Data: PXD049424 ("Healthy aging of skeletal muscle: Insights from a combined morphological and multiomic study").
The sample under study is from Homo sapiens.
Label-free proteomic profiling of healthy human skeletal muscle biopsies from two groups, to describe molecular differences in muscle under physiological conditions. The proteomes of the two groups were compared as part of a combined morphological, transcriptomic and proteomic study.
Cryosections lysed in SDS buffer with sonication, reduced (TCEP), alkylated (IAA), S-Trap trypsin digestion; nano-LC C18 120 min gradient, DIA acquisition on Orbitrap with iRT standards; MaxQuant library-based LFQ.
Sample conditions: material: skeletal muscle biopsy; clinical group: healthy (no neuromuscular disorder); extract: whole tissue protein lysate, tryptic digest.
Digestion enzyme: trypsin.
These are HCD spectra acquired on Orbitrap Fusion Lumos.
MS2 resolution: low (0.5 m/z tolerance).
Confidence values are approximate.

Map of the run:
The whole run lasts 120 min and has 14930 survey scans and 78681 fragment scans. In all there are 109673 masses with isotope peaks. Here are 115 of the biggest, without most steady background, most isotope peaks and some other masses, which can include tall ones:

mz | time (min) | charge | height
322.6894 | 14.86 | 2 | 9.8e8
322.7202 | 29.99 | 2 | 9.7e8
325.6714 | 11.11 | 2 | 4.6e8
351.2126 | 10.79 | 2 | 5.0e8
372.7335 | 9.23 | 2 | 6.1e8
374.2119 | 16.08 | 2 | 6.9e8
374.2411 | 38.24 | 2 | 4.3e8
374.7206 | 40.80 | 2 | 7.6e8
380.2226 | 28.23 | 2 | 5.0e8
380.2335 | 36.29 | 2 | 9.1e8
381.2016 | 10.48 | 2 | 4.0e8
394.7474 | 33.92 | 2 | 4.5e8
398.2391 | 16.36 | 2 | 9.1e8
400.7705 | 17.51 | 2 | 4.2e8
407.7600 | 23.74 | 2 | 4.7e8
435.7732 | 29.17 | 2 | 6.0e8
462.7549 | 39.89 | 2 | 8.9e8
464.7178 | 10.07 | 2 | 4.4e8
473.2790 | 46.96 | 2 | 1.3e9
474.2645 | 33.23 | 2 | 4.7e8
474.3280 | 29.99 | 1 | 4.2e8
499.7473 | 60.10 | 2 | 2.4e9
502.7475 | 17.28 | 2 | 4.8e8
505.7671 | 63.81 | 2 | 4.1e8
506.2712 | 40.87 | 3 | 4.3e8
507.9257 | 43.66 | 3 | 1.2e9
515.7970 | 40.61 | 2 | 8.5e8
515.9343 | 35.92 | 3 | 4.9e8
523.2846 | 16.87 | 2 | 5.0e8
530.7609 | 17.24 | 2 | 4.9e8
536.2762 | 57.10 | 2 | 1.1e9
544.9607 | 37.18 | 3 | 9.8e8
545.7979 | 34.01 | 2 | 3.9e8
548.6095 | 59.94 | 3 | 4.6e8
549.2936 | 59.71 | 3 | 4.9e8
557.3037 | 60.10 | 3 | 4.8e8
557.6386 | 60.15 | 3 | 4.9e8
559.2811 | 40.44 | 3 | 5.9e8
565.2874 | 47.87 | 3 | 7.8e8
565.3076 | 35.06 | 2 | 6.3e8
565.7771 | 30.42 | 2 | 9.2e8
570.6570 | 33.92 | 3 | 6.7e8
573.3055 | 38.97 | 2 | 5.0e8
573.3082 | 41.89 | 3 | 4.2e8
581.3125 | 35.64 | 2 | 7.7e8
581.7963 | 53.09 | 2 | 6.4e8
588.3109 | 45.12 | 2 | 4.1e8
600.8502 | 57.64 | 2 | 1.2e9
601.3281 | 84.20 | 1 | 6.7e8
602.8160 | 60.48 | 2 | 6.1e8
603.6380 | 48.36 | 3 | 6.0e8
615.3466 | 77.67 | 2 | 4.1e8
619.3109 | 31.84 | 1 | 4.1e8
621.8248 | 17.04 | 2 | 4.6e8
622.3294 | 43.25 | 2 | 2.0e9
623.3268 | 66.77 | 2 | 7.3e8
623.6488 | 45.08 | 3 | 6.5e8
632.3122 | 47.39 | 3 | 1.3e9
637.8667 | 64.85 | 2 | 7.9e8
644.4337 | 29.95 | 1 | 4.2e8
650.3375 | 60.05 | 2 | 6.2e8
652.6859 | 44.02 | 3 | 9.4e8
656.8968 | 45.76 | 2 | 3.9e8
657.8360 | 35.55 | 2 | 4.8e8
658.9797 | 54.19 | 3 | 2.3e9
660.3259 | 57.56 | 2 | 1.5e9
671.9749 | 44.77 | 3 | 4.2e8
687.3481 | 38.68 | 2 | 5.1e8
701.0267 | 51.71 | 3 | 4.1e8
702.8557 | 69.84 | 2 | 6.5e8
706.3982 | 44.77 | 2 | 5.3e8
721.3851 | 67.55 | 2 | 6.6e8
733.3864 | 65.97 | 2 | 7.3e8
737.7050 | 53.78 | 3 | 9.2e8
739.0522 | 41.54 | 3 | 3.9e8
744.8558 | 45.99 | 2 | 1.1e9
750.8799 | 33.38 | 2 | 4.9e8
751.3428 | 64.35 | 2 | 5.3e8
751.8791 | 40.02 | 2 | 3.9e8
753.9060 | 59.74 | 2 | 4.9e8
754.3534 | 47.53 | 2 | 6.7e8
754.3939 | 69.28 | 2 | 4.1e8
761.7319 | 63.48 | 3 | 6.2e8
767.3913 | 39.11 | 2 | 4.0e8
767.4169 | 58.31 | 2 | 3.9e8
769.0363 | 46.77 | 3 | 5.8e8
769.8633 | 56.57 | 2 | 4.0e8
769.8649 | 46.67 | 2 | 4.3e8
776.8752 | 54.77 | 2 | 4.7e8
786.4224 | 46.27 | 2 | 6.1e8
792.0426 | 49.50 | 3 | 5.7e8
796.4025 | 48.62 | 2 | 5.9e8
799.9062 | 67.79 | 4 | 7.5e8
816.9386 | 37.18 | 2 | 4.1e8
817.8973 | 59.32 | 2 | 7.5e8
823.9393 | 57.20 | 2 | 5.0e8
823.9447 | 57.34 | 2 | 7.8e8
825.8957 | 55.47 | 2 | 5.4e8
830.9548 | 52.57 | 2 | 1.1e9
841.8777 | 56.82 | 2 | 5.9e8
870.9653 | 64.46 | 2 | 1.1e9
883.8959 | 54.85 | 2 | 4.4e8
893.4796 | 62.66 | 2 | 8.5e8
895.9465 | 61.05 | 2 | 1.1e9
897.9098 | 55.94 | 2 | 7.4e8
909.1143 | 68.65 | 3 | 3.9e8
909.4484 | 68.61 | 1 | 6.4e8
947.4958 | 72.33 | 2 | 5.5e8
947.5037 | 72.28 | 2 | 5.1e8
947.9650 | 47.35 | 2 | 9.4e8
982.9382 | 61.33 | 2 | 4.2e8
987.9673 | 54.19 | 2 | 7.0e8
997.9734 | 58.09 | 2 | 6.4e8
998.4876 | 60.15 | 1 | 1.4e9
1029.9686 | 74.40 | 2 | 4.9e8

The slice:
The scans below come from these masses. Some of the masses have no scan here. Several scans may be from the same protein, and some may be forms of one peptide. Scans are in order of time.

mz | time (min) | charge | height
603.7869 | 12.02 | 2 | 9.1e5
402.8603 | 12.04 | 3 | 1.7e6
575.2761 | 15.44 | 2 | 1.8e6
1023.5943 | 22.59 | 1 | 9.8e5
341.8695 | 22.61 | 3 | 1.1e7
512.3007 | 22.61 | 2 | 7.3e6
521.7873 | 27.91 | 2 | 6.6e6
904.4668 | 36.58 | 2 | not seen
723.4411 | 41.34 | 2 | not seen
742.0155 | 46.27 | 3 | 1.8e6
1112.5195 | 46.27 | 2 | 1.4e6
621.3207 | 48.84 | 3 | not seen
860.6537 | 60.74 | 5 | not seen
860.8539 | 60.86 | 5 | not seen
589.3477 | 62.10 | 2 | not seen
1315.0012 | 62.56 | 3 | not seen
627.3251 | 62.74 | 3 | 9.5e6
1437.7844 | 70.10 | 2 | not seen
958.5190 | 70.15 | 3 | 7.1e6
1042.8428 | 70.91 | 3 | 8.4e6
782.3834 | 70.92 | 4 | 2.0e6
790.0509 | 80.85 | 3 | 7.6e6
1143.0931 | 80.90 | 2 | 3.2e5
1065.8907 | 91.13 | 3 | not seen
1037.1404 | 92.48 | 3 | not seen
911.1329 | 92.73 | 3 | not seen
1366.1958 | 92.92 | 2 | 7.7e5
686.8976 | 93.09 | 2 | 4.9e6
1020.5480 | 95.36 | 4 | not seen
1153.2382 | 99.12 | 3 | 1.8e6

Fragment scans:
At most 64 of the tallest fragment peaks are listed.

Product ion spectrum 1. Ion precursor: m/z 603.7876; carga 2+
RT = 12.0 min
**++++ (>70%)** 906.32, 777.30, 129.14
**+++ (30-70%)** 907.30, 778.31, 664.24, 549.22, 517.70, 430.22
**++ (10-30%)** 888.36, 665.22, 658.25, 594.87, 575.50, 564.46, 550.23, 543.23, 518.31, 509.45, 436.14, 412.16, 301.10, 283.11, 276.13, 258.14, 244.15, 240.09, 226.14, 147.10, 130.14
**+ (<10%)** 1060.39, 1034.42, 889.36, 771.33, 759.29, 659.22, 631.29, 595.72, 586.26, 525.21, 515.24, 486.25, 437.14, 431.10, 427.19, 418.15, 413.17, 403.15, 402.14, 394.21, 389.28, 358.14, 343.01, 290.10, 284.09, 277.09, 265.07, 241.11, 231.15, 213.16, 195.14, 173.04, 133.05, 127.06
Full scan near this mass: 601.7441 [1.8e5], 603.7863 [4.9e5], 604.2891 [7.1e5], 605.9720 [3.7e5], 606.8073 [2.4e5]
Explained peaks:
m/z 129.14: y1-H2O
m/z 906.32: y7
m/z 777.30: y6
m/z 549.22: y4
m/z 664.24: y5
m/z 517.70: y8^2
m/z 430.22: b4
m/z 907.30: y7 isotope
m/z 778.31: y6 isotope
m/z 436.14: y3
m/z 594.87: p-H2O^2
m/z 412.16: b4-H2O
m/z 283.11: b3-H2O
m/z 147.10: y1
m/z 888.36: y7-H2O
m/z 258.14: y2-H2O
m/z 665.22: y5 isotope
m/z 276.13: y2
m/z 575.50: y9^2
m/z 550.23: y4 isotope
m/z 543.23: b5
m/z 658.25: b6
m/z 301.10: b3
m/z 1034.42: y8
m/z 771.33: b7
m/z 431.10: b4 isotope
m/z 437.14: y3 isotope
m/z 402.14: a4
m/z 659.22: b6 isotope
m/z 173.04: b2
m/z 759.29: y6-H2O
m/z 1060.39: b9
m/z 515.24: a5
m/z 389.28: y6^2
m/z 418.15: y3-H2O
m/z 525.21: b5-H2O
Top candidate: GDKELDLC[+57.0215]EK
Confidence in the match: 99%
Protein: Titin (TTN, Q8WZ42)

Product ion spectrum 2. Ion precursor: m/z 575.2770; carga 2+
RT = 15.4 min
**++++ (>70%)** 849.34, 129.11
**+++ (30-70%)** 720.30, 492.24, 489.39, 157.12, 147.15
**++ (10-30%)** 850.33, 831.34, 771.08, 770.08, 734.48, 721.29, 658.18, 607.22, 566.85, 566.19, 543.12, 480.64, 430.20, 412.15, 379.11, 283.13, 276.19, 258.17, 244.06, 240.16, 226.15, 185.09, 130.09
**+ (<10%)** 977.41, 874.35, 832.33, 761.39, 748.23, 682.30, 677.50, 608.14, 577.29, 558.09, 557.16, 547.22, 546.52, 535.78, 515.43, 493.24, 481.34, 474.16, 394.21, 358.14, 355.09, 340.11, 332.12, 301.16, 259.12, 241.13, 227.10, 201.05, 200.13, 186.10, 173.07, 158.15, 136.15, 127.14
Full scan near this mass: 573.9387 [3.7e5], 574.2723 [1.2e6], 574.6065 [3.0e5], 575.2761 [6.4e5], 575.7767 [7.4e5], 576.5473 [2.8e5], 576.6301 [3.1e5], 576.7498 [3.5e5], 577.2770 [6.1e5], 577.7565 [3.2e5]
Compared with scan 1, the neutral mass is about 57.02 Da lighter. Shared peaks include scan 1's b2, b3, b4, b5, b6, y1 and y2. Moved by the same mass: scan 1's y3 to 379.11, y4 to 492.24, y5 to 607.22, y6 to 720.30, y7 to 849.34.
Explained peaks:
m/z 129.11: y1-H2O
m/z 849.34: y7
m/z 489.39: y8^2
m/z 720.30: y6
m/z 492.24: y4
m/z 147.15: y1
m/z 850.33: y7 isotope
m/z 607.22: y5
m/z 430.20: b4
m/z 566.19: p-H2O^2
m/z 258.17: y2-H2O
m/z 276.19: y2
m/z 379.11: y3
m/z 412.15: b4-H2O
m/z 283.13: b3-H2O
m/z 721.29: y6 isotope
m/z 831.34: y7-H2O
m/z 543.12: b5
m/z 658.18: b6
m/z 301.16: b3
m/z 547.22: y9^2
m/z 493.24: y4 isotope
m/z 173.07: b2
m/z 874.35: b8
m/z 608.14: y5 isotope
m/z 977.41: y8
m/z 474.16: y4-H2O
Top candidate: GDKELDLCEK
Confidence in the match: 99%
Protein: Titin (TTN, Q8WZ42)

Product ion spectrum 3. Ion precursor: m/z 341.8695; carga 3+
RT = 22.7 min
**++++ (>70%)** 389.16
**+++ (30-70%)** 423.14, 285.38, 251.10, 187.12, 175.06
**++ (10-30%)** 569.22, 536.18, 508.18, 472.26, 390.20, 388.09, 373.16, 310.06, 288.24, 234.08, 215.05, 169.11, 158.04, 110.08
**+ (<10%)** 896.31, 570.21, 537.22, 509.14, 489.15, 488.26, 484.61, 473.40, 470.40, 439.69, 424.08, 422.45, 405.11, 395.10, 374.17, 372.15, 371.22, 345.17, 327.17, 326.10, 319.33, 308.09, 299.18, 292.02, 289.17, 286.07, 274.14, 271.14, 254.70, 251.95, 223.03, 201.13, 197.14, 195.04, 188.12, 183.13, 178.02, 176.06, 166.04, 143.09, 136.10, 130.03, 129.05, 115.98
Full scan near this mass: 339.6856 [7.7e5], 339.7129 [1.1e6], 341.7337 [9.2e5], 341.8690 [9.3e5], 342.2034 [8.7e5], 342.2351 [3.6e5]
Explained peaks:
m/z 389.16: y3
m/z 423.14: b4
m/z 175.06: y1
m/z 251.10: b2
m/z 536.18: b5
m/z 288.24: y2
m/z 110.08: immonium H
m/z 390.20: y3 isotope
m/z 158.04: y1-NH3
m/z 488.26: y4
m/z 223.03: a2
m/z 537.22: b5 isotope
m/z 405.11: b4-H2O
m/z 424.08: b4 isotope
m/z 195.04: y3^2
m/z 371.22: y3-H2O
m/z 308.09: b3
m/z 489.15: y4 isotope
m/z 271.14: y2-NH3
Top candidate: LHGDLVTIR
Confidence in the match: 99%
Protein: Titin (TTN, Q8WZ42)

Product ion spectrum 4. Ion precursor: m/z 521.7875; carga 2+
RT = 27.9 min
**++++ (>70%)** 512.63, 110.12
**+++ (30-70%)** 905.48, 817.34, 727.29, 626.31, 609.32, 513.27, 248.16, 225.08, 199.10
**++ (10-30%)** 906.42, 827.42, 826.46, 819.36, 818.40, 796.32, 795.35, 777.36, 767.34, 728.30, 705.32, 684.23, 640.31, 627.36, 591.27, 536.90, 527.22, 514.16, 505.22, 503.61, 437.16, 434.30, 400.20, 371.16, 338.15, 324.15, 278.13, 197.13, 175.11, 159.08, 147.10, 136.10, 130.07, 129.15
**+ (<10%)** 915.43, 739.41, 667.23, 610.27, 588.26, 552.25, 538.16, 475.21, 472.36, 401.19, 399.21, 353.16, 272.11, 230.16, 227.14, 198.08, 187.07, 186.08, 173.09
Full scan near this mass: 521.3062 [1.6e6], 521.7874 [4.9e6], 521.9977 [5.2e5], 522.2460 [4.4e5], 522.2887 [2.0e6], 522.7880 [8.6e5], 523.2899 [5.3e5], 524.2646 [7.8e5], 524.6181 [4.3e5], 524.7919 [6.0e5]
Explained peaks:
m/z 512.63: p-H2O^2
m/z 905.48: y8
m/z 225.08: b2
m/z 248.16: y2
m/z 609.32: b6
m/z 130.07: y1-NH3
m/z 147.10: y1
m/z 906.42: y8 isotope
m/z 159.08: immonium W
m/z 129.15: y1-H2O
m/z 795.35: b7
m/z 705.32: y6
m/z 434.30: y3
m/z 591.27: b6-H2O
m/z 505.22: y4
m/z 777.36: b7-H2O
m/z 197.13: a2
m/z 796.32: b7 isotope
m/z 338.15: b3
m/z 230.16: y2-H2O
m/z 610.27: b6 isotope
m/z 538.16: b5
m/z 353.16: y6^2
Top candidate: HSISLAWTK
Confidence in the match: 99%
Protein: Titin (TTN, Q8WZ42)

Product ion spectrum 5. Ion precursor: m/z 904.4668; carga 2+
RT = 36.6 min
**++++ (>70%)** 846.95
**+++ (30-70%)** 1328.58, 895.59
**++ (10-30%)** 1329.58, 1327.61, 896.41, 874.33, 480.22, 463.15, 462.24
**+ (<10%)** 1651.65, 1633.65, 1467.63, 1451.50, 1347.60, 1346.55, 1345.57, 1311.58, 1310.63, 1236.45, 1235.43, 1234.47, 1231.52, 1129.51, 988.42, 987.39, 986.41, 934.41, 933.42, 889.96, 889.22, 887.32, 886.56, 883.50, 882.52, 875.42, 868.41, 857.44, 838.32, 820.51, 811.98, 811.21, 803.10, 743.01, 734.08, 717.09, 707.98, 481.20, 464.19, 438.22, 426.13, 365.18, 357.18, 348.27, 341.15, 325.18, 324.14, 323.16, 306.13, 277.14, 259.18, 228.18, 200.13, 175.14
Explained peaks:
m/z 846.95: y15^2
m/z 1328.58: b12-NH3
m/z 1327.61: y12 or b12-H2O
m/z 480.22: b4
m/z 1329.58: b12-NH3 isotope
m/z 463.15: b4-NH3
m/z 874.33: y8
m/z 462.24: y4
m/z 175.14: y1
m/z 933.42: b8
m/z 324.14: b3
m/z 875.42: y8 isotope
m/z 481.20: b4 isotope
m/z 1345.57: b12
m/z 259.18: y2-NH3
m/z 464.19: b4-NH3 isotope
m/z 987.39: y9
m/z 357.18: y3-H2O
m/z 1310.63: y12-NH3
m/z 988.42: y9 isotope
m/z 857.44: y8-NH3
m/z 1129.51: b10
m/z 306.13: b3-H2O
m/z 1311.58: y12-NH3 isotope
Top candidate: DAHRPGWLPVSESVTR at M+1
Confidence in the match: 99%
Protein: Titin (TTN, Q8WZ42)

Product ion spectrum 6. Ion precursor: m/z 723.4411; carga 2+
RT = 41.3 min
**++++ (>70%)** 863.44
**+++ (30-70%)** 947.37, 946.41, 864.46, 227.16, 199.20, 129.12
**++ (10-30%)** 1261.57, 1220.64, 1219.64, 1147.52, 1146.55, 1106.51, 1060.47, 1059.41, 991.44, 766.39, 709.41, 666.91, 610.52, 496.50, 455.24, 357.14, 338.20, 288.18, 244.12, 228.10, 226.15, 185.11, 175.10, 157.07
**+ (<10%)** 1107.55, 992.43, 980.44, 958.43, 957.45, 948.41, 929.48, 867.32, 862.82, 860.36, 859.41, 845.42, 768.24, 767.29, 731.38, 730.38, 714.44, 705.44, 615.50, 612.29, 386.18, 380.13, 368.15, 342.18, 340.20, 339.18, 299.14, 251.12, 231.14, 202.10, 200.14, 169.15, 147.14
Explained peaks:
m/z 863.44: y9
m/z 227.16: b2
m/z 199.20: a2
m/z 864.46: y9 isotope
m/z 129.12: y1-H2O
m/z 1219.64: y12
m/z 610.52: y12^2
m/z 709.41: y7
m/z 1106.51: y11
m/z 991.44: y10
m/z 496.50: y10^2
m/z 766.39: y8
m/z 1220.64: y12 isotope
m/z 357.14: y3
m/z 455.24: b4
m/z 666.91: y13^2
m/z 992.43: y10 isotope
m/z 1107.55: y11 isotope
m/z 147.14: y1
m/z 714.44: p-H2O^2
m/z 612.29: y6
m/z 767.29: y8 isotope
m/z 845.42: y9-H2O
Top candidate: IILDKPGPPTGPIK
Confidence in the match: 99%
Protein: Titin (TTN, Q8WZ42)

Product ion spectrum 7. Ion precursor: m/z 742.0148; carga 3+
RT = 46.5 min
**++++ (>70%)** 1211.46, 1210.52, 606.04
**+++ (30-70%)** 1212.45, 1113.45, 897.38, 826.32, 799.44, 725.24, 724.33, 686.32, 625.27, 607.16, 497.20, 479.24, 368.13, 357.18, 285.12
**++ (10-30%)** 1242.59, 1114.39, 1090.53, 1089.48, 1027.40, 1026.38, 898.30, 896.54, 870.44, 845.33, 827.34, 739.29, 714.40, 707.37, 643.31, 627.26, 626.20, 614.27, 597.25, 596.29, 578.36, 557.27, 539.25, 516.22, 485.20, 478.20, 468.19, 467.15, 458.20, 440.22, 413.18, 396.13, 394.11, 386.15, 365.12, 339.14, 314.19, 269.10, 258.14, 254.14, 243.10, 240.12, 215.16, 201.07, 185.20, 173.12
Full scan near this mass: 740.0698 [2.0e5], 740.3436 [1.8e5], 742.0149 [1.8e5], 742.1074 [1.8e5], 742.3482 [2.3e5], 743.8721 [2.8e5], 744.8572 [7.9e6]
Explained peaks:
m/z 1210.52: y11
m/z 606.04: y11^2
m/z 1211.46: y11 isotope
m/z 625.27: y5
m/z 897.38: y8
m/z 826.32: y7
m/z 799.44: y15^2
m/z 1113.45: y10
m/z 870.44: y17^2
m/z 254.14: b3-H2O
m/z 539.25: b6-NH3
m/z 365.12: y3
m/z 1026.38: y9
m/z 201.07: b2
m/z 478.20: y4
m/z 898.30: y8 isotope
m/z 827.34: y7 isotope
m/z 173.12: a2
m/z 739.29: y6
m/z 1027.40: y9 isotope
m/z 557.27: y10^2
m/z 627.26: b7
m/z 626.20: y5 isotope
m/z 485.20: b5
Top candidate: VTAVNAAGNSEPSEASNFISCR
Confidence in the match: 98%
Protein: Titin (TTN, Q8WZ42)

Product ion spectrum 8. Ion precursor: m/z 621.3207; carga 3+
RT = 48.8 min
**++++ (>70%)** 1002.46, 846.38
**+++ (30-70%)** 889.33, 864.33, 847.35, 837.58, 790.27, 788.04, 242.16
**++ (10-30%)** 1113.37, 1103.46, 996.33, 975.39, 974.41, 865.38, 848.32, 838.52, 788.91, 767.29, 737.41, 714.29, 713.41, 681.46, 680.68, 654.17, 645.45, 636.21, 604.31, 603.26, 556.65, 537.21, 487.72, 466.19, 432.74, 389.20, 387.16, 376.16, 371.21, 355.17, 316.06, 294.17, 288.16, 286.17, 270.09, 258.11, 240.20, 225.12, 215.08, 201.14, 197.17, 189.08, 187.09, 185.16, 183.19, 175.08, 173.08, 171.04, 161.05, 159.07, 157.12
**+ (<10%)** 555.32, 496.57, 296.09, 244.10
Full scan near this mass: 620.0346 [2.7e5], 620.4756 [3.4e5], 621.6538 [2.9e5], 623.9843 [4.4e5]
Explained peaks:
m/z 788.04: y14^2
m/z 864.33: y8
m/z 837.58: y15^2
m/z 865.38: y8 isotope
m/z 159.07: immonium W
m/z 157.12: y1-H2O
m/z 270.09: b3-H2O
m/z 737.41: y13^2
m/z 376.16: y4
m/z 645.45: y11^2
m/z 189.08: b2
m/z 175.08: y1
m/z 654.17: y6
m/z 371.21: b4-H2O
m/z 171.04: b2-H2O
m/z 1103.46: y10
m/z 767.29: y7
m/z 161.05: a2
m/z 432.74: y8^2
m/z 389.20: b4
m/z 288.16: b3
m/z 555.32: b6-H2O
m/z 244.10: y2-H2O
Top candidate: STVTLAWE[-18.0106]KPLYDGGSR
Confidence in the match: 80%
Other contenders: STVTLAWEKPLYD[-18.0106]GGSR [5%]
The peaks do not settle the modification site.
Protein: Titin (TTN, Q8WZ42)

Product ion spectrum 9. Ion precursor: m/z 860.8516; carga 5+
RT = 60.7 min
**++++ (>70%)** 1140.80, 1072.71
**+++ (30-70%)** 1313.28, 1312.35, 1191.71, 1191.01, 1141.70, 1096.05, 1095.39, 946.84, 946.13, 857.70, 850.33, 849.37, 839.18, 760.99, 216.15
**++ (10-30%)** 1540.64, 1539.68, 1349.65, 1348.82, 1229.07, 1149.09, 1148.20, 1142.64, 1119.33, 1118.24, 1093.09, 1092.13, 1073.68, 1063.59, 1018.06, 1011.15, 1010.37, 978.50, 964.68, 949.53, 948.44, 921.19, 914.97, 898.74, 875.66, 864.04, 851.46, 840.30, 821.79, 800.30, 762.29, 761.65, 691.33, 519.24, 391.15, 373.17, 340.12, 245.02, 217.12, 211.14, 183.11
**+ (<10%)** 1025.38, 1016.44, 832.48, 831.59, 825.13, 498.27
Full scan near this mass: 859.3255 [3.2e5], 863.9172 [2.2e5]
Explained peaks:
m/z 1140.80: y21^2
m/z 849.37: y8
m/z 839.18: b16^2
m/z 760.99: y21^3
m/z 1095.39: y30^3
m/z 1312.35: y24^2
m/z 850.33: y8 isotope
m/z 1191.01: y33^3
m/z 1148.20: y32^3
m/z 948.44: y9
m/z 1018.06: b29^3
m/z 691.33: y6
m/z 1092.13: y20^2
m/z 762.29: y7
m/z 391.15: b4
m/z 519.24: b5
m/z 1010.37: b19^2
m/z 373.17: b4-H2O
m/z 964.68: y17^2
m/z 1539.68: b15
m/z 1540.64: b15 isotope
m/z 1016.44: b10
m/z 1025.38: y28^3
Top candidate: FGVSKPLESAPIIAEHPFVPPSAPTRPEVYHVSANAMSIR at M+1
Confidence in the match: 55%
Protein: Titin (TTN, Q8WZ42), if the peptide is right

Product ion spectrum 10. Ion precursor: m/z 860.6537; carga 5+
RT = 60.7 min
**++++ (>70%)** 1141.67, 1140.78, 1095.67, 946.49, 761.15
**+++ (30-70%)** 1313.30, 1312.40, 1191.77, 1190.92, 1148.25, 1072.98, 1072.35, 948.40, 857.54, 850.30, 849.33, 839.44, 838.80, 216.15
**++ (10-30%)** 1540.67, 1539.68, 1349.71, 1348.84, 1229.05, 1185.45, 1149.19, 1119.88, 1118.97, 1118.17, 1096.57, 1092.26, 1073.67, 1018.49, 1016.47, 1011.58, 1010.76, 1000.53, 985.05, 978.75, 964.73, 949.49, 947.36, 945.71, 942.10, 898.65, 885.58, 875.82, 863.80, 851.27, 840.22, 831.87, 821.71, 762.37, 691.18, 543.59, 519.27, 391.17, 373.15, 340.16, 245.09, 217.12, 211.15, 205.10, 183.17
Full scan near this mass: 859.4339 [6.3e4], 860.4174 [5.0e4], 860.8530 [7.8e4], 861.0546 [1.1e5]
Explained peaks:
m/z 1140.78: y21^2
m/z 849.33: y8
m/z 1072.35: b30^3
m/z 1312.40: y24^2
m/z 850.30: y8 isotope
m/z 839.44: b16^2
m/z 1148.25: y32^3
m/z 1190.92: y33^3
m/z 948.40: y9
m/z 691.18: y6
m/z 949.49: y9 isotope
m/z 1010.76: b19^2
m/z 1092.26: y20^2
m/z 1118.17: b31^3
m/z 391.17: b4
m/z 519.27: b5
m/z 373.15: b4-H2O
m/z 942.10: b27^3
m/z 1540.67: b15 isotope
m/z 1016.47: b10
m/z 1539.68: b15
m/z 964.73: y17^2
m/z 985.05: b28^3
m/z 205.10: b2
Top candidate: FGVSKPLESAPIIAEHPFVPPSAPTRPEVYHVSANAMSIR
Confidence in the match: 99%
Protein: Titin (TTN, Q8WZ42)

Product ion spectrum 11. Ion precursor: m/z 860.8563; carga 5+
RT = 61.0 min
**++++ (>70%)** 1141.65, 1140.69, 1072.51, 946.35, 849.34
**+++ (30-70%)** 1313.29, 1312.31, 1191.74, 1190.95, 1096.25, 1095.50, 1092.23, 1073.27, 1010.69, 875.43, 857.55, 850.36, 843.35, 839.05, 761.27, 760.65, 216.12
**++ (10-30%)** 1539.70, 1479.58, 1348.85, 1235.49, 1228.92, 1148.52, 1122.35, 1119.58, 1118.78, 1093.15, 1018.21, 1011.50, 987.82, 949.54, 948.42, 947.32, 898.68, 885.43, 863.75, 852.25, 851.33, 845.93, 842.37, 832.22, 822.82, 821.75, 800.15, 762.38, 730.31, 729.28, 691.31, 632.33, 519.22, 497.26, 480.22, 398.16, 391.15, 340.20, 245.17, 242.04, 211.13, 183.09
Explained peaks:
m/z 1140.69: y21^2
m/z 849.34: y8
m/z 1072.51: b30^3
m/z 1095.50: y30^3 or b11-H2O
m/z 839.05: b16^2
m/z 1190.95: y33^3
m/z 1312.31: y24^2
m/z 850.36: y8 isotope
m/z 1092.23: y20^2
m/z 1010.69: b19^2
m/z 875.43: y24^3
m/z 948.42: y9
m/z 691.31: y6
m/z 519.22: b5
m/z 949.54: y9 isotope
m/z 391.15: b4
m/z 1018.21: b29^3
m/z 729.28: b7
m/z 987.82: y27^3
m/z 1235.49: b24^2
m/z 1539.70: b15
m/z 1228.92: y34^3
Top candidate: FGVSKPLESAPIIAEHPFVPPSAPTRPEVYHVSANAMSIR at M+1
Confidence in the match: 90%
Protein: Titin (TTN, Q8WZ42)

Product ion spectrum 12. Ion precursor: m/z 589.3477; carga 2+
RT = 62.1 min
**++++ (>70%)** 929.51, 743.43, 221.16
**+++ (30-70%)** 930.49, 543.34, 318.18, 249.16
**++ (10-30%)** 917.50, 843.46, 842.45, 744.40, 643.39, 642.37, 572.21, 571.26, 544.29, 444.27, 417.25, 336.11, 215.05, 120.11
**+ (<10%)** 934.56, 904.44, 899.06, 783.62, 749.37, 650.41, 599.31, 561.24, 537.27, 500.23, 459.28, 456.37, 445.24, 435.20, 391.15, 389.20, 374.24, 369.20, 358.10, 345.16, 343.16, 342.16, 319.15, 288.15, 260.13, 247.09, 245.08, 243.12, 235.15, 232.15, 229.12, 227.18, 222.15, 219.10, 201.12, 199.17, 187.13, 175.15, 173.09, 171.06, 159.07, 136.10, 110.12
Explained peaks:
m/z 929.51: y9
m/z 221.16: a2
m/z 743.43: y7
m/z 930.49: y9 isotope
m/z 543.34: y5
m/z 249.16: b2
m/z 318.18: b3-H2O
m/z 744.40: y7 isotope
m/z 642.37: y6
m/z 842.45: y8
m/z 444.27: y4
m/z 336.11: b3
m/z 544.29: y5 isotope
m/z 215.05: y2-NH3
m/z 417.25: b4-H2O
m/z 843.46: y8 isotope
m/z 120.11: immonium F
m/z 643.39: y6 isotope
m/z 175.15: y1
m/z 345.16: y3
m/z 232.15: y2
m/z 445.24: y4 isotope
m/z 435.20: b4
Top candidate: TFSVTVVVIGR
Confidence in the match: 99%
Protein: Titin (TTN, Q8WZ42)

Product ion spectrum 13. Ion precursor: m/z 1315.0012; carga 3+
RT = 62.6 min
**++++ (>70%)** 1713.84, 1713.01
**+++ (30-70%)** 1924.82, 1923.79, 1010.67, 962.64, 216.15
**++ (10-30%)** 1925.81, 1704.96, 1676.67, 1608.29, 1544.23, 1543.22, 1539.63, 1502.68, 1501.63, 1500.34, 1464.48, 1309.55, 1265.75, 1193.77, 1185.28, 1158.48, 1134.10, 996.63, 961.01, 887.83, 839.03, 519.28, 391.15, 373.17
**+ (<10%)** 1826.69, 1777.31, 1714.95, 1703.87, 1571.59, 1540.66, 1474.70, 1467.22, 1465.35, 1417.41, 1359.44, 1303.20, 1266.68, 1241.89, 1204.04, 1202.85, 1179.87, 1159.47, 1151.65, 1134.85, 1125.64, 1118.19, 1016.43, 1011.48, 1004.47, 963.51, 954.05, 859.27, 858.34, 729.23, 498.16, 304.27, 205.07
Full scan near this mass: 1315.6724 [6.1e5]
Against scan 10, the neutral mass is about 356.25 Da lighter. Shared peaks include scan 10's b2, b4, b5, b10, b15, b16^2, b19^2 and b31^3. Shifted by that mass, divided by the ion's charge: that scan's y21^2 to 962.64 (y18^2 here), y24^2 to 1134.10 (y21^2 here).
Explained peaks:
m/z 1713.01: y32^2
m/z 1010.67: b19^2
m/z 962.64: y18^2
m/z 1923.79: y18
m/z 1924.82: y18 isotope
m/z 1134.10: y21^2
m/z 1464.48: y27^2
m/z 391.15: b4
m/z 519.28: b5
m/z 373.17: b4-H2O
m/z 839.03: b16^2
m/z 1543.22: y29^2
m/z 1676.67: b16 or b31^2
m/z 1608.29: b30^2 or y30^2
m/z 961.01: b18^2
m/z 1539.63: b15
m/z 1185.28: y33^3
m/z 887.83: b17^2
m/z 1118.19: b31^3
m/z 1202.85: y22^2
m/z 1241.89: b35^3
m/z 1016.43: b10
m/z 858.34: b8
m/z 205.07: b2
m/z 1540.66: b15 isotope
m/z 1703.87: y32-H2O^2
m/z 1474.70: y13
m/z 1777.31: y33^2
m/z 304.27: b3
m/z 1359.44: y25^2
m/z 1571.59: y14
m/z 1826.69: y17
Top candidate: FGVSKPLESAPIIAEHPFVPPSAPTRPEVYHVSANAM
Confidence in the match: 90%
Protein: Titin (TTN, Q8WZ42)

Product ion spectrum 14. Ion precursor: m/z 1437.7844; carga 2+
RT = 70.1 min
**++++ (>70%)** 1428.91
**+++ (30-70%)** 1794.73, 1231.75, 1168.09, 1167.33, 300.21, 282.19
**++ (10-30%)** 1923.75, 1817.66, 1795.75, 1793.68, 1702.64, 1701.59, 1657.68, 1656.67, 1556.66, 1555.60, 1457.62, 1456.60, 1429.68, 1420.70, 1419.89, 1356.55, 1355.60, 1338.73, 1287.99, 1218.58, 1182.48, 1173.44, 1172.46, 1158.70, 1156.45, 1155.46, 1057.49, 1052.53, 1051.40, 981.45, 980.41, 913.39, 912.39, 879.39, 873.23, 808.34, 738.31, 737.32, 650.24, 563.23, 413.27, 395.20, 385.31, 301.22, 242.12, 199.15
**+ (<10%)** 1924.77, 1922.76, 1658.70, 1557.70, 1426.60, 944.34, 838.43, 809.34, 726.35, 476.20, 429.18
Explained peaks:
m/z 1167.33: y20^2
m/z 300.21: b3
m/z 282.19: b3-H2O
m/z 395.20: b4-H2O
m/z 912.39: y7
m/z 199.15: b2
m/z 1556.66: y13 isotope
m/z 1457.62: y12 isotope
m/z 1456.60: y12
m/z 1355.60: y11
m/z 1555.60: y13
m/z 1656.67: y14
m/z 1793.68: y15
m/z 413.27: b4
m/z 913.39: y7 isotope
m/z 385.31: a4
m/z 1356.55: y11 isotope
m/z 1155.46: y9
m/z 1922.76: y16
m/z 726.35: y5
m/z 838.43: b8
Top candidate: VVTLKPTVLEHTVTSLNEGEQYLFR at M+1
Confidence in the match: 90%
Other contenders: VVTLKPTVLEHTVTSLN[+0.9840]EGEQYLFR [5%]
Deamidation and a 13C precursor both add about 1 Da.
Protein: Titin (TTN, Q8WZ42)

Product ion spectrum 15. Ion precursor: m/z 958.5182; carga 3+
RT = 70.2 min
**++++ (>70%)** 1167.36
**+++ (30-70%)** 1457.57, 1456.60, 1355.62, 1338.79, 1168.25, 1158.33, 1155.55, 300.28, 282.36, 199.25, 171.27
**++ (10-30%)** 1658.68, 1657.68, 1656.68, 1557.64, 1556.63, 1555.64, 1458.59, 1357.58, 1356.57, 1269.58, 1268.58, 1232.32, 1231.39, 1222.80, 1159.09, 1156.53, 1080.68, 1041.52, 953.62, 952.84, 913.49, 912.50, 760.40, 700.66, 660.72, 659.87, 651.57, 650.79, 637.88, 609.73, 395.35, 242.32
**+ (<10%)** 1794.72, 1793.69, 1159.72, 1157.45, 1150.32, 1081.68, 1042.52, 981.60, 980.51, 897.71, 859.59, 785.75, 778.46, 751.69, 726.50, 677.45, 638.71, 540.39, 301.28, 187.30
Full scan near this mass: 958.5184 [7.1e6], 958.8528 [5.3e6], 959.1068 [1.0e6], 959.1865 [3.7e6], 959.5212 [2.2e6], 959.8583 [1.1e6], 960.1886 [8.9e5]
Explained peaks:
m/z 1167.36: y20^2
m/z 1456.60: y12
m/z 300.28: b3
m/z 1457.57: y12 isotope
m/z 1158.33: y20-H2O^2
m/z 1155.55: y9
m/z 1355.62: y11
m/z 171.27: a2
m/z 199.25: b2
m/z 1555.64: y13
m/z 1556.63: y13 isotope
m/z 1231.39: y21^2
m/z 1356.57: y11 isotope
m/z 1156.53: y9 isotope
m/z 395.35: b4-H2O
m/z 1656.68: y14
m/z 912.50: y7
m/z 609.73: b11^2
m/z 1657.68: y14 isotope
m/z 1268.58: y10
m/z 650.79: b12-H2O^2
m/z 760.40: b14^2
m/z 1080.68: b10
m/z 659.87: b12^2
m/z 1269.58: y10 isotope
m/z 1041.52: y8
m/z 913.49: y7 isotope
m/z 700.66: b13-H2O^2
m/z 897.71: y15^2
m/z 726.50: y5
m/z 1081.68: b10 isotope
m/z 1793.69: y15
m/z 1794.72: y15 isotope
m/z 1042.52: y8 isotope
Top candidate: VVTLKPTVLEHTVTSLNEGEQYLFR
Confidence in the match: 99%
Protein: Titin (TTN, Q8WZ42)

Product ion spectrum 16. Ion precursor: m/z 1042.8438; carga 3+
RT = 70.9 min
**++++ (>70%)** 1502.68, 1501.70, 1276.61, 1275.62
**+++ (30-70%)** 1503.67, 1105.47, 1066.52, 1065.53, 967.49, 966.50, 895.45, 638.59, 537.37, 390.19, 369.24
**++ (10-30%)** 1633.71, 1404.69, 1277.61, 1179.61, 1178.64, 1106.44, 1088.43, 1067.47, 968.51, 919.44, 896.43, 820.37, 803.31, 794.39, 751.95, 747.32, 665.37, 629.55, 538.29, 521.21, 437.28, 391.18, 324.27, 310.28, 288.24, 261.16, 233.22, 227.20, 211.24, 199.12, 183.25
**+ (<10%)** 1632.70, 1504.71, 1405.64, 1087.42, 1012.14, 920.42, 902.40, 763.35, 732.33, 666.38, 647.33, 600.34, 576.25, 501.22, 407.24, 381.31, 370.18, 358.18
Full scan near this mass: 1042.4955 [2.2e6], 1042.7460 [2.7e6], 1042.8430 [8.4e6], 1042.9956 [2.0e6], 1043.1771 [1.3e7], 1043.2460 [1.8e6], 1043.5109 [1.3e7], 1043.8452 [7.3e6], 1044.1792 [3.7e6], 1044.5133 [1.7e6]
Explained peaks:
m/z 1275.62: y12
m/z 1501.70: y14
m/z 1502.68: y14 isotope
m/z 1276.61: y12 isotope
m/z 966.50: y9
m/z 1065.53: y10
m/z 537.37: y5
m/z 369.24: y3
m/z 895.45: y8
m/z 1066.52: y10 isotope
m/z 638.59: y12^2
m/z 967.49: y9 isotope
m/z 1105.47: b11
m/z 665.37: y6
m/z 896.43: y8 isotope
m/z 919.44: b9
m/z 1106.44: b11 isotope
m/z 1178.64: y11
m/z 538.29: y5 isotope
m/z 794.39: y7
m/z 820.37: b8
m/z 803.31: b8-NH3
m/z 1404.69: y13
m/z 1633.71: y15 isotope
m/z 1088.43: b11-NH3
m/z 1179.61: y11 isotope
m/z 1632.70: y15
m/z 902.40: b9-NH3
m/z 666.38: y6 isotope
m/z 920.42: b9 isotope
m/z 600.34: b6
m/z 647.33: y6-H2O
m/z 1087.42: b11-H2O
m/z 1405.64: y13 isotope
m/z 763.35: b7
m/z 370.18: y3 isotope
Top candidate: VSAVNEYGVGEPYEMPEPIVATEQPAPPR
Confidence in the match: 99%
Protein: Titin (TTN, Q8WZ42)

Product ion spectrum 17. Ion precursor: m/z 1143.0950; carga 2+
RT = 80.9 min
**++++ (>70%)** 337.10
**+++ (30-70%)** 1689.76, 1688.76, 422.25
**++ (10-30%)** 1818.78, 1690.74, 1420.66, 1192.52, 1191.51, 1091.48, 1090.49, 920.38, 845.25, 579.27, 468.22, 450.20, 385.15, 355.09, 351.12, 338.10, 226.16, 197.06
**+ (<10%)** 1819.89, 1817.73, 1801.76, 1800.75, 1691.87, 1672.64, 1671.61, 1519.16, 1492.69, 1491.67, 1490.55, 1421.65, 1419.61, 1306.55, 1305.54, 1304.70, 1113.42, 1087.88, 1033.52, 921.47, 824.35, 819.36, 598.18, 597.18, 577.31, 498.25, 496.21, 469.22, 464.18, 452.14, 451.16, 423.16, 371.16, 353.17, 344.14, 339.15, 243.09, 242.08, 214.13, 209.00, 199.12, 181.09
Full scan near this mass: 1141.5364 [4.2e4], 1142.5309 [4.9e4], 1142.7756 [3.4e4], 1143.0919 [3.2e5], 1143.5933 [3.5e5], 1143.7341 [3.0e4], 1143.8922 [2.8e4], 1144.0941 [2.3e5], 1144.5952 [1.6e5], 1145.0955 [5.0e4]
Explained peaks:
m/z 337.10: b3-H2O
m/z 1688.76: y16
m/z 450.20: b4-H2O
m/z 920.38: y8
m/z 355.09: b3
m/z 1090.49: y10
m/z 351.12: y3
m/z 1191.51: y11
m/z 845.25: y16^2
m/z 579.27: b5-H2O
m/z 468.22: b4
m/z 921.47: y8 isotope
m/z 209.00: b2-H2O
m/z 597.18: b5
m/z 1304.70: y12
m/z 199.12: a2
m/z 1419.61: y13
m/z 819.36: y7
m/z 1490.55: y14
m/z 577.31: y5
m/z 1817.73: y17
m/z 464.18: y4
m/z 1800.75: y17-NH3
m/z 1801.76: y17-NH3 isotope
m/z 469.22: b4 isotope
m/z 1033.52: y9
Top candidate: EPQIEPTADLTGITNQLITCK
Confidence in the match: 99%
Protein: Titin (TTN, Q8WZ42)

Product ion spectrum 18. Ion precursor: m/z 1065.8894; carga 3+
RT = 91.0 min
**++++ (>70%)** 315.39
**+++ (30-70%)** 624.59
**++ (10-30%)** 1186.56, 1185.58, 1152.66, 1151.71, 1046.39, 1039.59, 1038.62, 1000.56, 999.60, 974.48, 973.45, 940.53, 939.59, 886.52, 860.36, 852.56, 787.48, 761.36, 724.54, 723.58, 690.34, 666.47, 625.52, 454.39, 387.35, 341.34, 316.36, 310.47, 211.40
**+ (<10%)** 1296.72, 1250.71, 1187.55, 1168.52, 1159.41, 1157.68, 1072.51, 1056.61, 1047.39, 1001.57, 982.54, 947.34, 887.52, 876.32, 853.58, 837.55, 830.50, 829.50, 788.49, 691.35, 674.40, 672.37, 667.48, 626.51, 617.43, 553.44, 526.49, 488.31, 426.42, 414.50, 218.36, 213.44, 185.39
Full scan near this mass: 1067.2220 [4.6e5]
Explained peaks:
m/z 315.39: y3
m/z 624.59: y6
m/z 999.60: b9
m/z 939.59: y9
m/z 973.45: b18^2
m/z 1038.62: y10
m/z 1185.58: b11
m/z 1000.56: b9 isotope
m/z 1151.71: y11
m/z 940.53: y9 isotope
m/z 1186.56: b11 isotope
m/z 1152.66: y11 isotope
m/z 723.58: y7
m/z 666.47: b6
m/z 886.52: b8
m/z 852.56: y8
m/z 829.50: b7
m/z 982.54: b9-NH3
m/z 830.50: b7 isotope
m/z 1157.68: a11
m/z 853.58: y8 isotope
m/z 887.52: b8 isotope
m/z 1250.71: y12
m/z 667.48: b6 isotope
m/z 1056.61: b10
m/z 553.44: b5
Top candidate: VLPENIYGIGEPC[+57.0215]ETSDAVLVSEVPLVPAK
Confidence in the match: 99%
Protein: Titin (TTN, Q8WZ42)

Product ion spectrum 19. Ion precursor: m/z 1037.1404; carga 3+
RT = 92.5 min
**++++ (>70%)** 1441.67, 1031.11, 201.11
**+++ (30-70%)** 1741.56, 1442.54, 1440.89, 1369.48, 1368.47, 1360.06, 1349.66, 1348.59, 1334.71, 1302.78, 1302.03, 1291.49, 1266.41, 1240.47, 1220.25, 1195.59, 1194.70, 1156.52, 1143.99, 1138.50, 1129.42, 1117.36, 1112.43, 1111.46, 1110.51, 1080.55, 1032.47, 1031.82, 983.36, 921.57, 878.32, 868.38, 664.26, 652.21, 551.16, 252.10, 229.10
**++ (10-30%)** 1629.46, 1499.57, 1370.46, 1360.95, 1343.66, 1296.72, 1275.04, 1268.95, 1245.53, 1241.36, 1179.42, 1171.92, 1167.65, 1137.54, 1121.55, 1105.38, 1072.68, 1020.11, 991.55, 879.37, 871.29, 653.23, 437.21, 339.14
Explained peaks:
m/z 201.11: a2
m/z 229.10: b2
m/z 1360.06: y23^2
m/z 1194.70: y19^2
m/z 1111.46: y8
m/z 983.36: y7
m/z 868.38: y6
m/z 652.21: y4
m/z 1080.55: y17^2
m/z 1240.47: y9
m/z 1302.03: y22^2
m/z 1368.47: y10 or b13
m/z 1440.89: y24^2
m/z 1112.43: y8 isotope
m/z 1137.54: y18^2
m/z 1121.55: b20^2
m/z 1245.53: y20^2
m/z 871.29: y13^2 or b16^2
m/z 1171.92: b21^2
m/z 1241.36: y9 isotope
m/z 1499.57: y11
Top candidate: PMYDGGTDIVGYVLEMQEKDTDQWYR
Confidence in the match: 98%
Protein: Titin (TTN, Q8WZ42)

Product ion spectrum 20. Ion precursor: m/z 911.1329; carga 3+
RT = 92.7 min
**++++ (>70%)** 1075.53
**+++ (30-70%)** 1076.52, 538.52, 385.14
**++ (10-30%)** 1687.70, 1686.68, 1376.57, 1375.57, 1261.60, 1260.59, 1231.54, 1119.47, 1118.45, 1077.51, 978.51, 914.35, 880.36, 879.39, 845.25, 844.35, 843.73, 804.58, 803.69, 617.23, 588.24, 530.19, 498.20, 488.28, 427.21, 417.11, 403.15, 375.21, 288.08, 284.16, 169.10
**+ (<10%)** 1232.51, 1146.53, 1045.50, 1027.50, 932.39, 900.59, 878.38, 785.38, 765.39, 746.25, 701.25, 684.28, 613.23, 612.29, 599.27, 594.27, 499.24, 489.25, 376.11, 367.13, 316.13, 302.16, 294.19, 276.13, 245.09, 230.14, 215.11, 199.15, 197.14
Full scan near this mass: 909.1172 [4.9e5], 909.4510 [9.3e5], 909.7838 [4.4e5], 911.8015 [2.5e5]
Explained peaks:
m/z 1075.53: y9
m/z 1076.52: y9 isotope
m/z 538.52: y9^2
m/z 385.14: b4-H2O
m/z 879.39: y7
m/z 1375.57: y13
m/z 284.16: b3-H2O
m/z 498.20: b5-H2O
m/z 1260.59: y12
m/z 403.15: b4
m/z 1376.57: y13 isotope
m/z 488.28: y4
m/z 375.21: y3
m/z 880.36: y7 isotope
m/z 1261.60: y12 isotope
m/z 844.35: y16^2
m/z 1686.68: y16
m/z 1687.70: y16 isotope
m/z 617.23: b6
m/z 914.35: b8-H2O
m/z 978.51: y8
m/z 599.27: b6-H2O
m/z 765.39: y6
m/z 245.09: y4^2
m/z 499.24: b5-H2O isotope
m/z 1146.53: y10
m/z 900.59: y17^2
m/z 1027.50: b9-H2O
m/z 785.38: b7-H2O
m/z 302.16: b3
m/z 276.13: y2
m/z 1045.50: b9
m/z 932.39: b8
Top candidate: DSVTITWEIPTIDGGAPVNNYIVEK
Confidence in the match: 99%
Protein: Titin (TTN, Q8WZ42)

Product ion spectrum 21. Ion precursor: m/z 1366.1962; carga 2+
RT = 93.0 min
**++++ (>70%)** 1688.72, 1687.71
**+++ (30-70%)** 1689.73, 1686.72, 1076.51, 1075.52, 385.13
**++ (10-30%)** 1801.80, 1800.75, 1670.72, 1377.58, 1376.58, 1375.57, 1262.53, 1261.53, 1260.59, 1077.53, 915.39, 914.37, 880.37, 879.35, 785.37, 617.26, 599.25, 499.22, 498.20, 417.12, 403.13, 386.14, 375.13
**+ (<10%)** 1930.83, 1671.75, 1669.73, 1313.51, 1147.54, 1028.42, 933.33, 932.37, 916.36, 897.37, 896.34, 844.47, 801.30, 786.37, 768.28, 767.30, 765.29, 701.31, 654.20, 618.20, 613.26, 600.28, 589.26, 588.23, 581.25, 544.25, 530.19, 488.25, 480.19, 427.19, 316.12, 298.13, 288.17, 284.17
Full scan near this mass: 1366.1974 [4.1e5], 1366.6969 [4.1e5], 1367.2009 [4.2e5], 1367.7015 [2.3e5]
The same neutral mass as scan 20, at another charge and at about the same time. The peaks in common include that scan's y3, y4, y6, y7, y9, y12, y13 and y16.
Explained peaks:
m/z 1686.72: y16
m/z 385.13: b4-H2O
m/z 1075.52: y9
m/z 498.20: b5-H2O
m/z 1260.59: y12
m/z 914.37: b8-H2O
m/z 386.14: b4-H2O isotope
m/z 403.13: b4
m/z 1375.57: y13
m/z 879.35: y7
m/z 785.37: b7-H2O
m/z 599.25: b6-H2O
m/z 375.13: y3
m/z 617.26: b6
m/z 284.17: b3-H2O
m/z 488.25: y4
m/z 932.37: b8
m/z 1669.73: y16-NH3
m/z 765.29: y6
m/z 1028.42: b9-NH3
m/z 589.26: a6
m/z 786.37: b7-H2O isotope
Top candidate: DSVTITWEIPTIDGGAPVNNYIVEK
Confidence in the match: 90%
Protein: Titin (TTN, Q8WZ42)

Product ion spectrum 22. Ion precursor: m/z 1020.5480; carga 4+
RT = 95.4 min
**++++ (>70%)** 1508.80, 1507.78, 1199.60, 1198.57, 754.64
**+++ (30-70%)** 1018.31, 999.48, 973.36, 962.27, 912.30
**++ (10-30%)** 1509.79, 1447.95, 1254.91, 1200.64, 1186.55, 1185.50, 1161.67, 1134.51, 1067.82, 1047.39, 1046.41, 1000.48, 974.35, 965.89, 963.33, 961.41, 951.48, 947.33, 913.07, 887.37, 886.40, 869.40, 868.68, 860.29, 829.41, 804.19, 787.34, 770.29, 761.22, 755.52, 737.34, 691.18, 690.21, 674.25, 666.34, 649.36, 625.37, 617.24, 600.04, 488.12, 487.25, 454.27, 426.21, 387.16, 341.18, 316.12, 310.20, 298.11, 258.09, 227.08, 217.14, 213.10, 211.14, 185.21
Compared with scan 18, this peptide measures about 883.52 Da heavier. The peaks in common include scan 18's b6, b7, b8, b9, b11 and b18^2. Shifted by that mass: that scan's y3 to 1198.57 (y11 here), y6 to 1507.78 (y14 here).
Explained peaks:
m/z 1198.57: y11
m/z 1507.78: y14
m/z 1508.80: y14 isotope
m/z 1199.60: y11 isotope
m/z 754.64: y14^2
m/z 912.30: y17^2
m/z 1018.31: y19^2
m/z 999.48: b9
m/z 973.36: b18^2
m/z 804.19: y15^2
m/z 600.04: y11^2
m/z 1185.50: b11
m/z 1000.48: b9 isotope
m/z 1186.55: b11 isotope
m/z 886.40: b8
m/z 310.20: b3
m/z 666.34: b6
m/z 868.68: y16^2
m/z 1067.82: y20^2
m/z 869.40: b8-NH3
m/z 649.36: y12^2 or b6-NH3
m/z 1447.95: y27^2
m/z 213.10: b2
m/z 887.37: b8 isotope
m/z 829.41: b7
m/z 1254.91: y24^2
Top candidate: VLPENIYGIGEPC[+57.0215]ETSDAVLVSEVPLVPAKLEVVDVTK
Confidence in the match: 90%
Protein: Titin (TTN, Q8WZ42)

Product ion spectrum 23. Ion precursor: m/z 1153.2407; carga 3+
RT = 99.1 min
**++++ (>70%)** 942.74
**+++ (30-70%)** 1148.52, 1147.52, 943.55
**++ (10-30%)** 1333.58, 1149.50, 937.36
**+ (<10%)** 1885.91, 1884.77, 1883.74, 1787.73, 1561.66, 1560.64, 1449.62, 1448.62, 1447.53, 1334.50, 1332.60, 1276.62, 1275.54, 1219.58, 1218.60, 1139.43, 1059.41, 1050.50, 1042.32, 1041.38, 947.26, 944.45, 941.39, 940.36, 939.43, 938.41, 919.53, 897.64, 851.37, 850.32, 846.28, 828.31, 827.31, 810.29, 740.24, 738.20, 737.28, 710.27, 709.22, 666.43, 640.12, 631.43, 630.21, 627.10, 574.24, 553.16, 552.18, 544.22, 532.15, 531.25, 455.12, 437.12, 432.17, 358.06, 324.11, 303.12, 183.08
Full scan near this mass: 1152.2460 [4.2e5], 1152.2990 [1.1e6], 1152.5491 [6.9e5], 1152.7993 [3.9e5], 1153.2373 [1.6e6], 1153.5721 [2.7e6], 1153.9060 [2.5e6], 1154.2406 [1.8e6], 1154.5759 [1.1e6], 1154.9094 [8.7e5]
Explained peaks:
m/z 942.74: y18^2
m/z 1147.52: y10
m/z 1148.52: y10 isotope
m/z 1333.58: b26^2
m/z 937.36: y8
m/z 1447.53: y14
m/z 1332.60: y13
m/z 303.12: y2
m/z 938.41: y8 isotope
m/z 1448.62: y14 isotope
m/z 432.17: y3
m/z 850.32: y7
m/z 1218.60: y11
m/z 531.25: y4
m/z 574.24: y10^2
m/z 827.31: b8-H2O
m/z 358.06: b3
m/z 1041.38: b10-H2O
m/z 1050.50: y9
m/z 740.24: b7-H2O
m/z 1883.74: y18
m/z 1219.58: y11 isotope
m/z 851.37: y7 isotope
m/z 1275.54: y12
m/z 1059.41: b10
m/z 1560.64: y15
Top candidate: IDEIDATSITISWEPPELDGGAPLSGYVVEQR
Confidence in the match: 99%
Protein: Titin (TTN, Q8WZ42)

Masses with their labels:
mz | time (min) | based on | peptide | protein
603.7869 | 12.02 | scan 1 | GDKELDLC[+57.0215]EK | TTN
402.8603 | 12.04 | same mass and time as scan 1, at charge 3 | GDKELDLC[+57.0215]EK | TTN
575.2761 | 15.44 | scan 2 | GDKELDLCEK | TTN
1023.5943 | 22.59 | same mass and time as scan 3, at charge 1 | LHGDLVTIR | TTN
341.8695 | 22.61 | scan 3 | LHGDLVTIR | TTN
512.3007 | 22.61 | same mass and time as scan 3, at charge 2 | LHGDLVTIR | TTN
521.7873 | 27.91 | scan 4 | HSISLAWTK | TTN
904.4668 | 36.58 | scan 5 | DAHRPGWLPVSESVTR at M+1 | TTN
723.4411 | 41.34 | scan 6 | IILDKPGPPTGPIK | TTN
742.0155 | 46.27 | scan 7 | VTAVNAAGNSEPSEASNFISCR | TTN
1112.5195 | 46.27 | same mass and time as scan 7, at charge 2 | VTAVNAAGNSEPSEASNFISCR | TTN
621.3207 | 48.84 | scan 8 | STVTLAWE[-18.0106]KPLYDGGSR (site uncertain) | TTN
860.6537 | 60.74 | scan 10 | FGVSKPLESAPIIAEHPFVPPSAPTRPEVYHVSANAMSIR | TTN
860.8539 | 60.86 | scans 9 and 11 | FGVSKPLESAPIIAEHPFVPPSAPTRPEVYHVSANAMSIR at M+1 | TTN
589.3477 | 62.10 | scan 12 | TFSVTVVVIGR | TTN
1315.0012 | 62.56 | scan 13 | FGVSKPLESAPIIAEHPFVPPSAPTRPEVYHVSANAM | TTN
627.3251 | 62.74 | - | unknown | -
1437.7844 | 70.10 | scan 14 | VVTLKPTVLEHTVTSLNEGEQYLFR at M+1 | TTN
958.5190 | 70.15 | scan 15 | VVTLKPTVLEHTVTSLNEGEQYLFR | TTN
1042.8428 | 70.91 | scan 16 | VSAVNEYGVGEPYEMPEPIVATEQPAPPR | TTN
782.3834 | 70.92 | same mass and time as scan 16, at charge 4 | VSAVNEYGVGEPYEMPEPIVATEQPAPPR | TTN
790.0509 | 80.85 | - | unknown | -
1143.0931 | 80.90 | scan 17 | EPQIEPTADLTGITNQLITCK | TTN
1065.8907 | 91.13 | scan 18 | VLPENIYGIGEPC[+57.0215]ETSDAVLVSEVPLVPAK | TTN
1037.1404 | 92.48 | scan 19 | PMYDGGTDIVGYVLEMQEKDTDQWYR | TTN
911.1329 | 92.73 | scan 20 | DSVTITWEIPTIDGGAPVNNYIVEK | TTN
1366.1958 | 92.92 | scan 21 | DSVTITWEIPTIDGGAPVNNYIVEK | TTN
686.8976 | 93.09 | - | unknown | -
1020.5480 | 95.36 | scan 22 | VLPENIYGIGEPC[+57.0215]ETSDAVLVSEVPLVPAKLEVVDVTK | TTN
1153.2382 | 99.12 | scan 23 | IDEIDATSITISWEPPELDGGAPLSGYVVEQR | TTN

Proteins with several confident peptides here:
- Scans 1, 2, 3, 4, 5, 6, 7, 8, 10, 11, 12, 13, 14, 15, 16, 17, 18, 19, 20, 21, 22 and 23: 18 peptides of Titin (TTN, Q8WZ42). These scans cover residues 29449-29477, 29567-29587, 29657-29667, 29748-29787, 29979-29987, 30011-30020, 30242-30263, 30283-30317, 30479-30503, 30538-30592, 30611-30635 and 30754-30815 of its 34350 residues. Scan 9 may belong here too.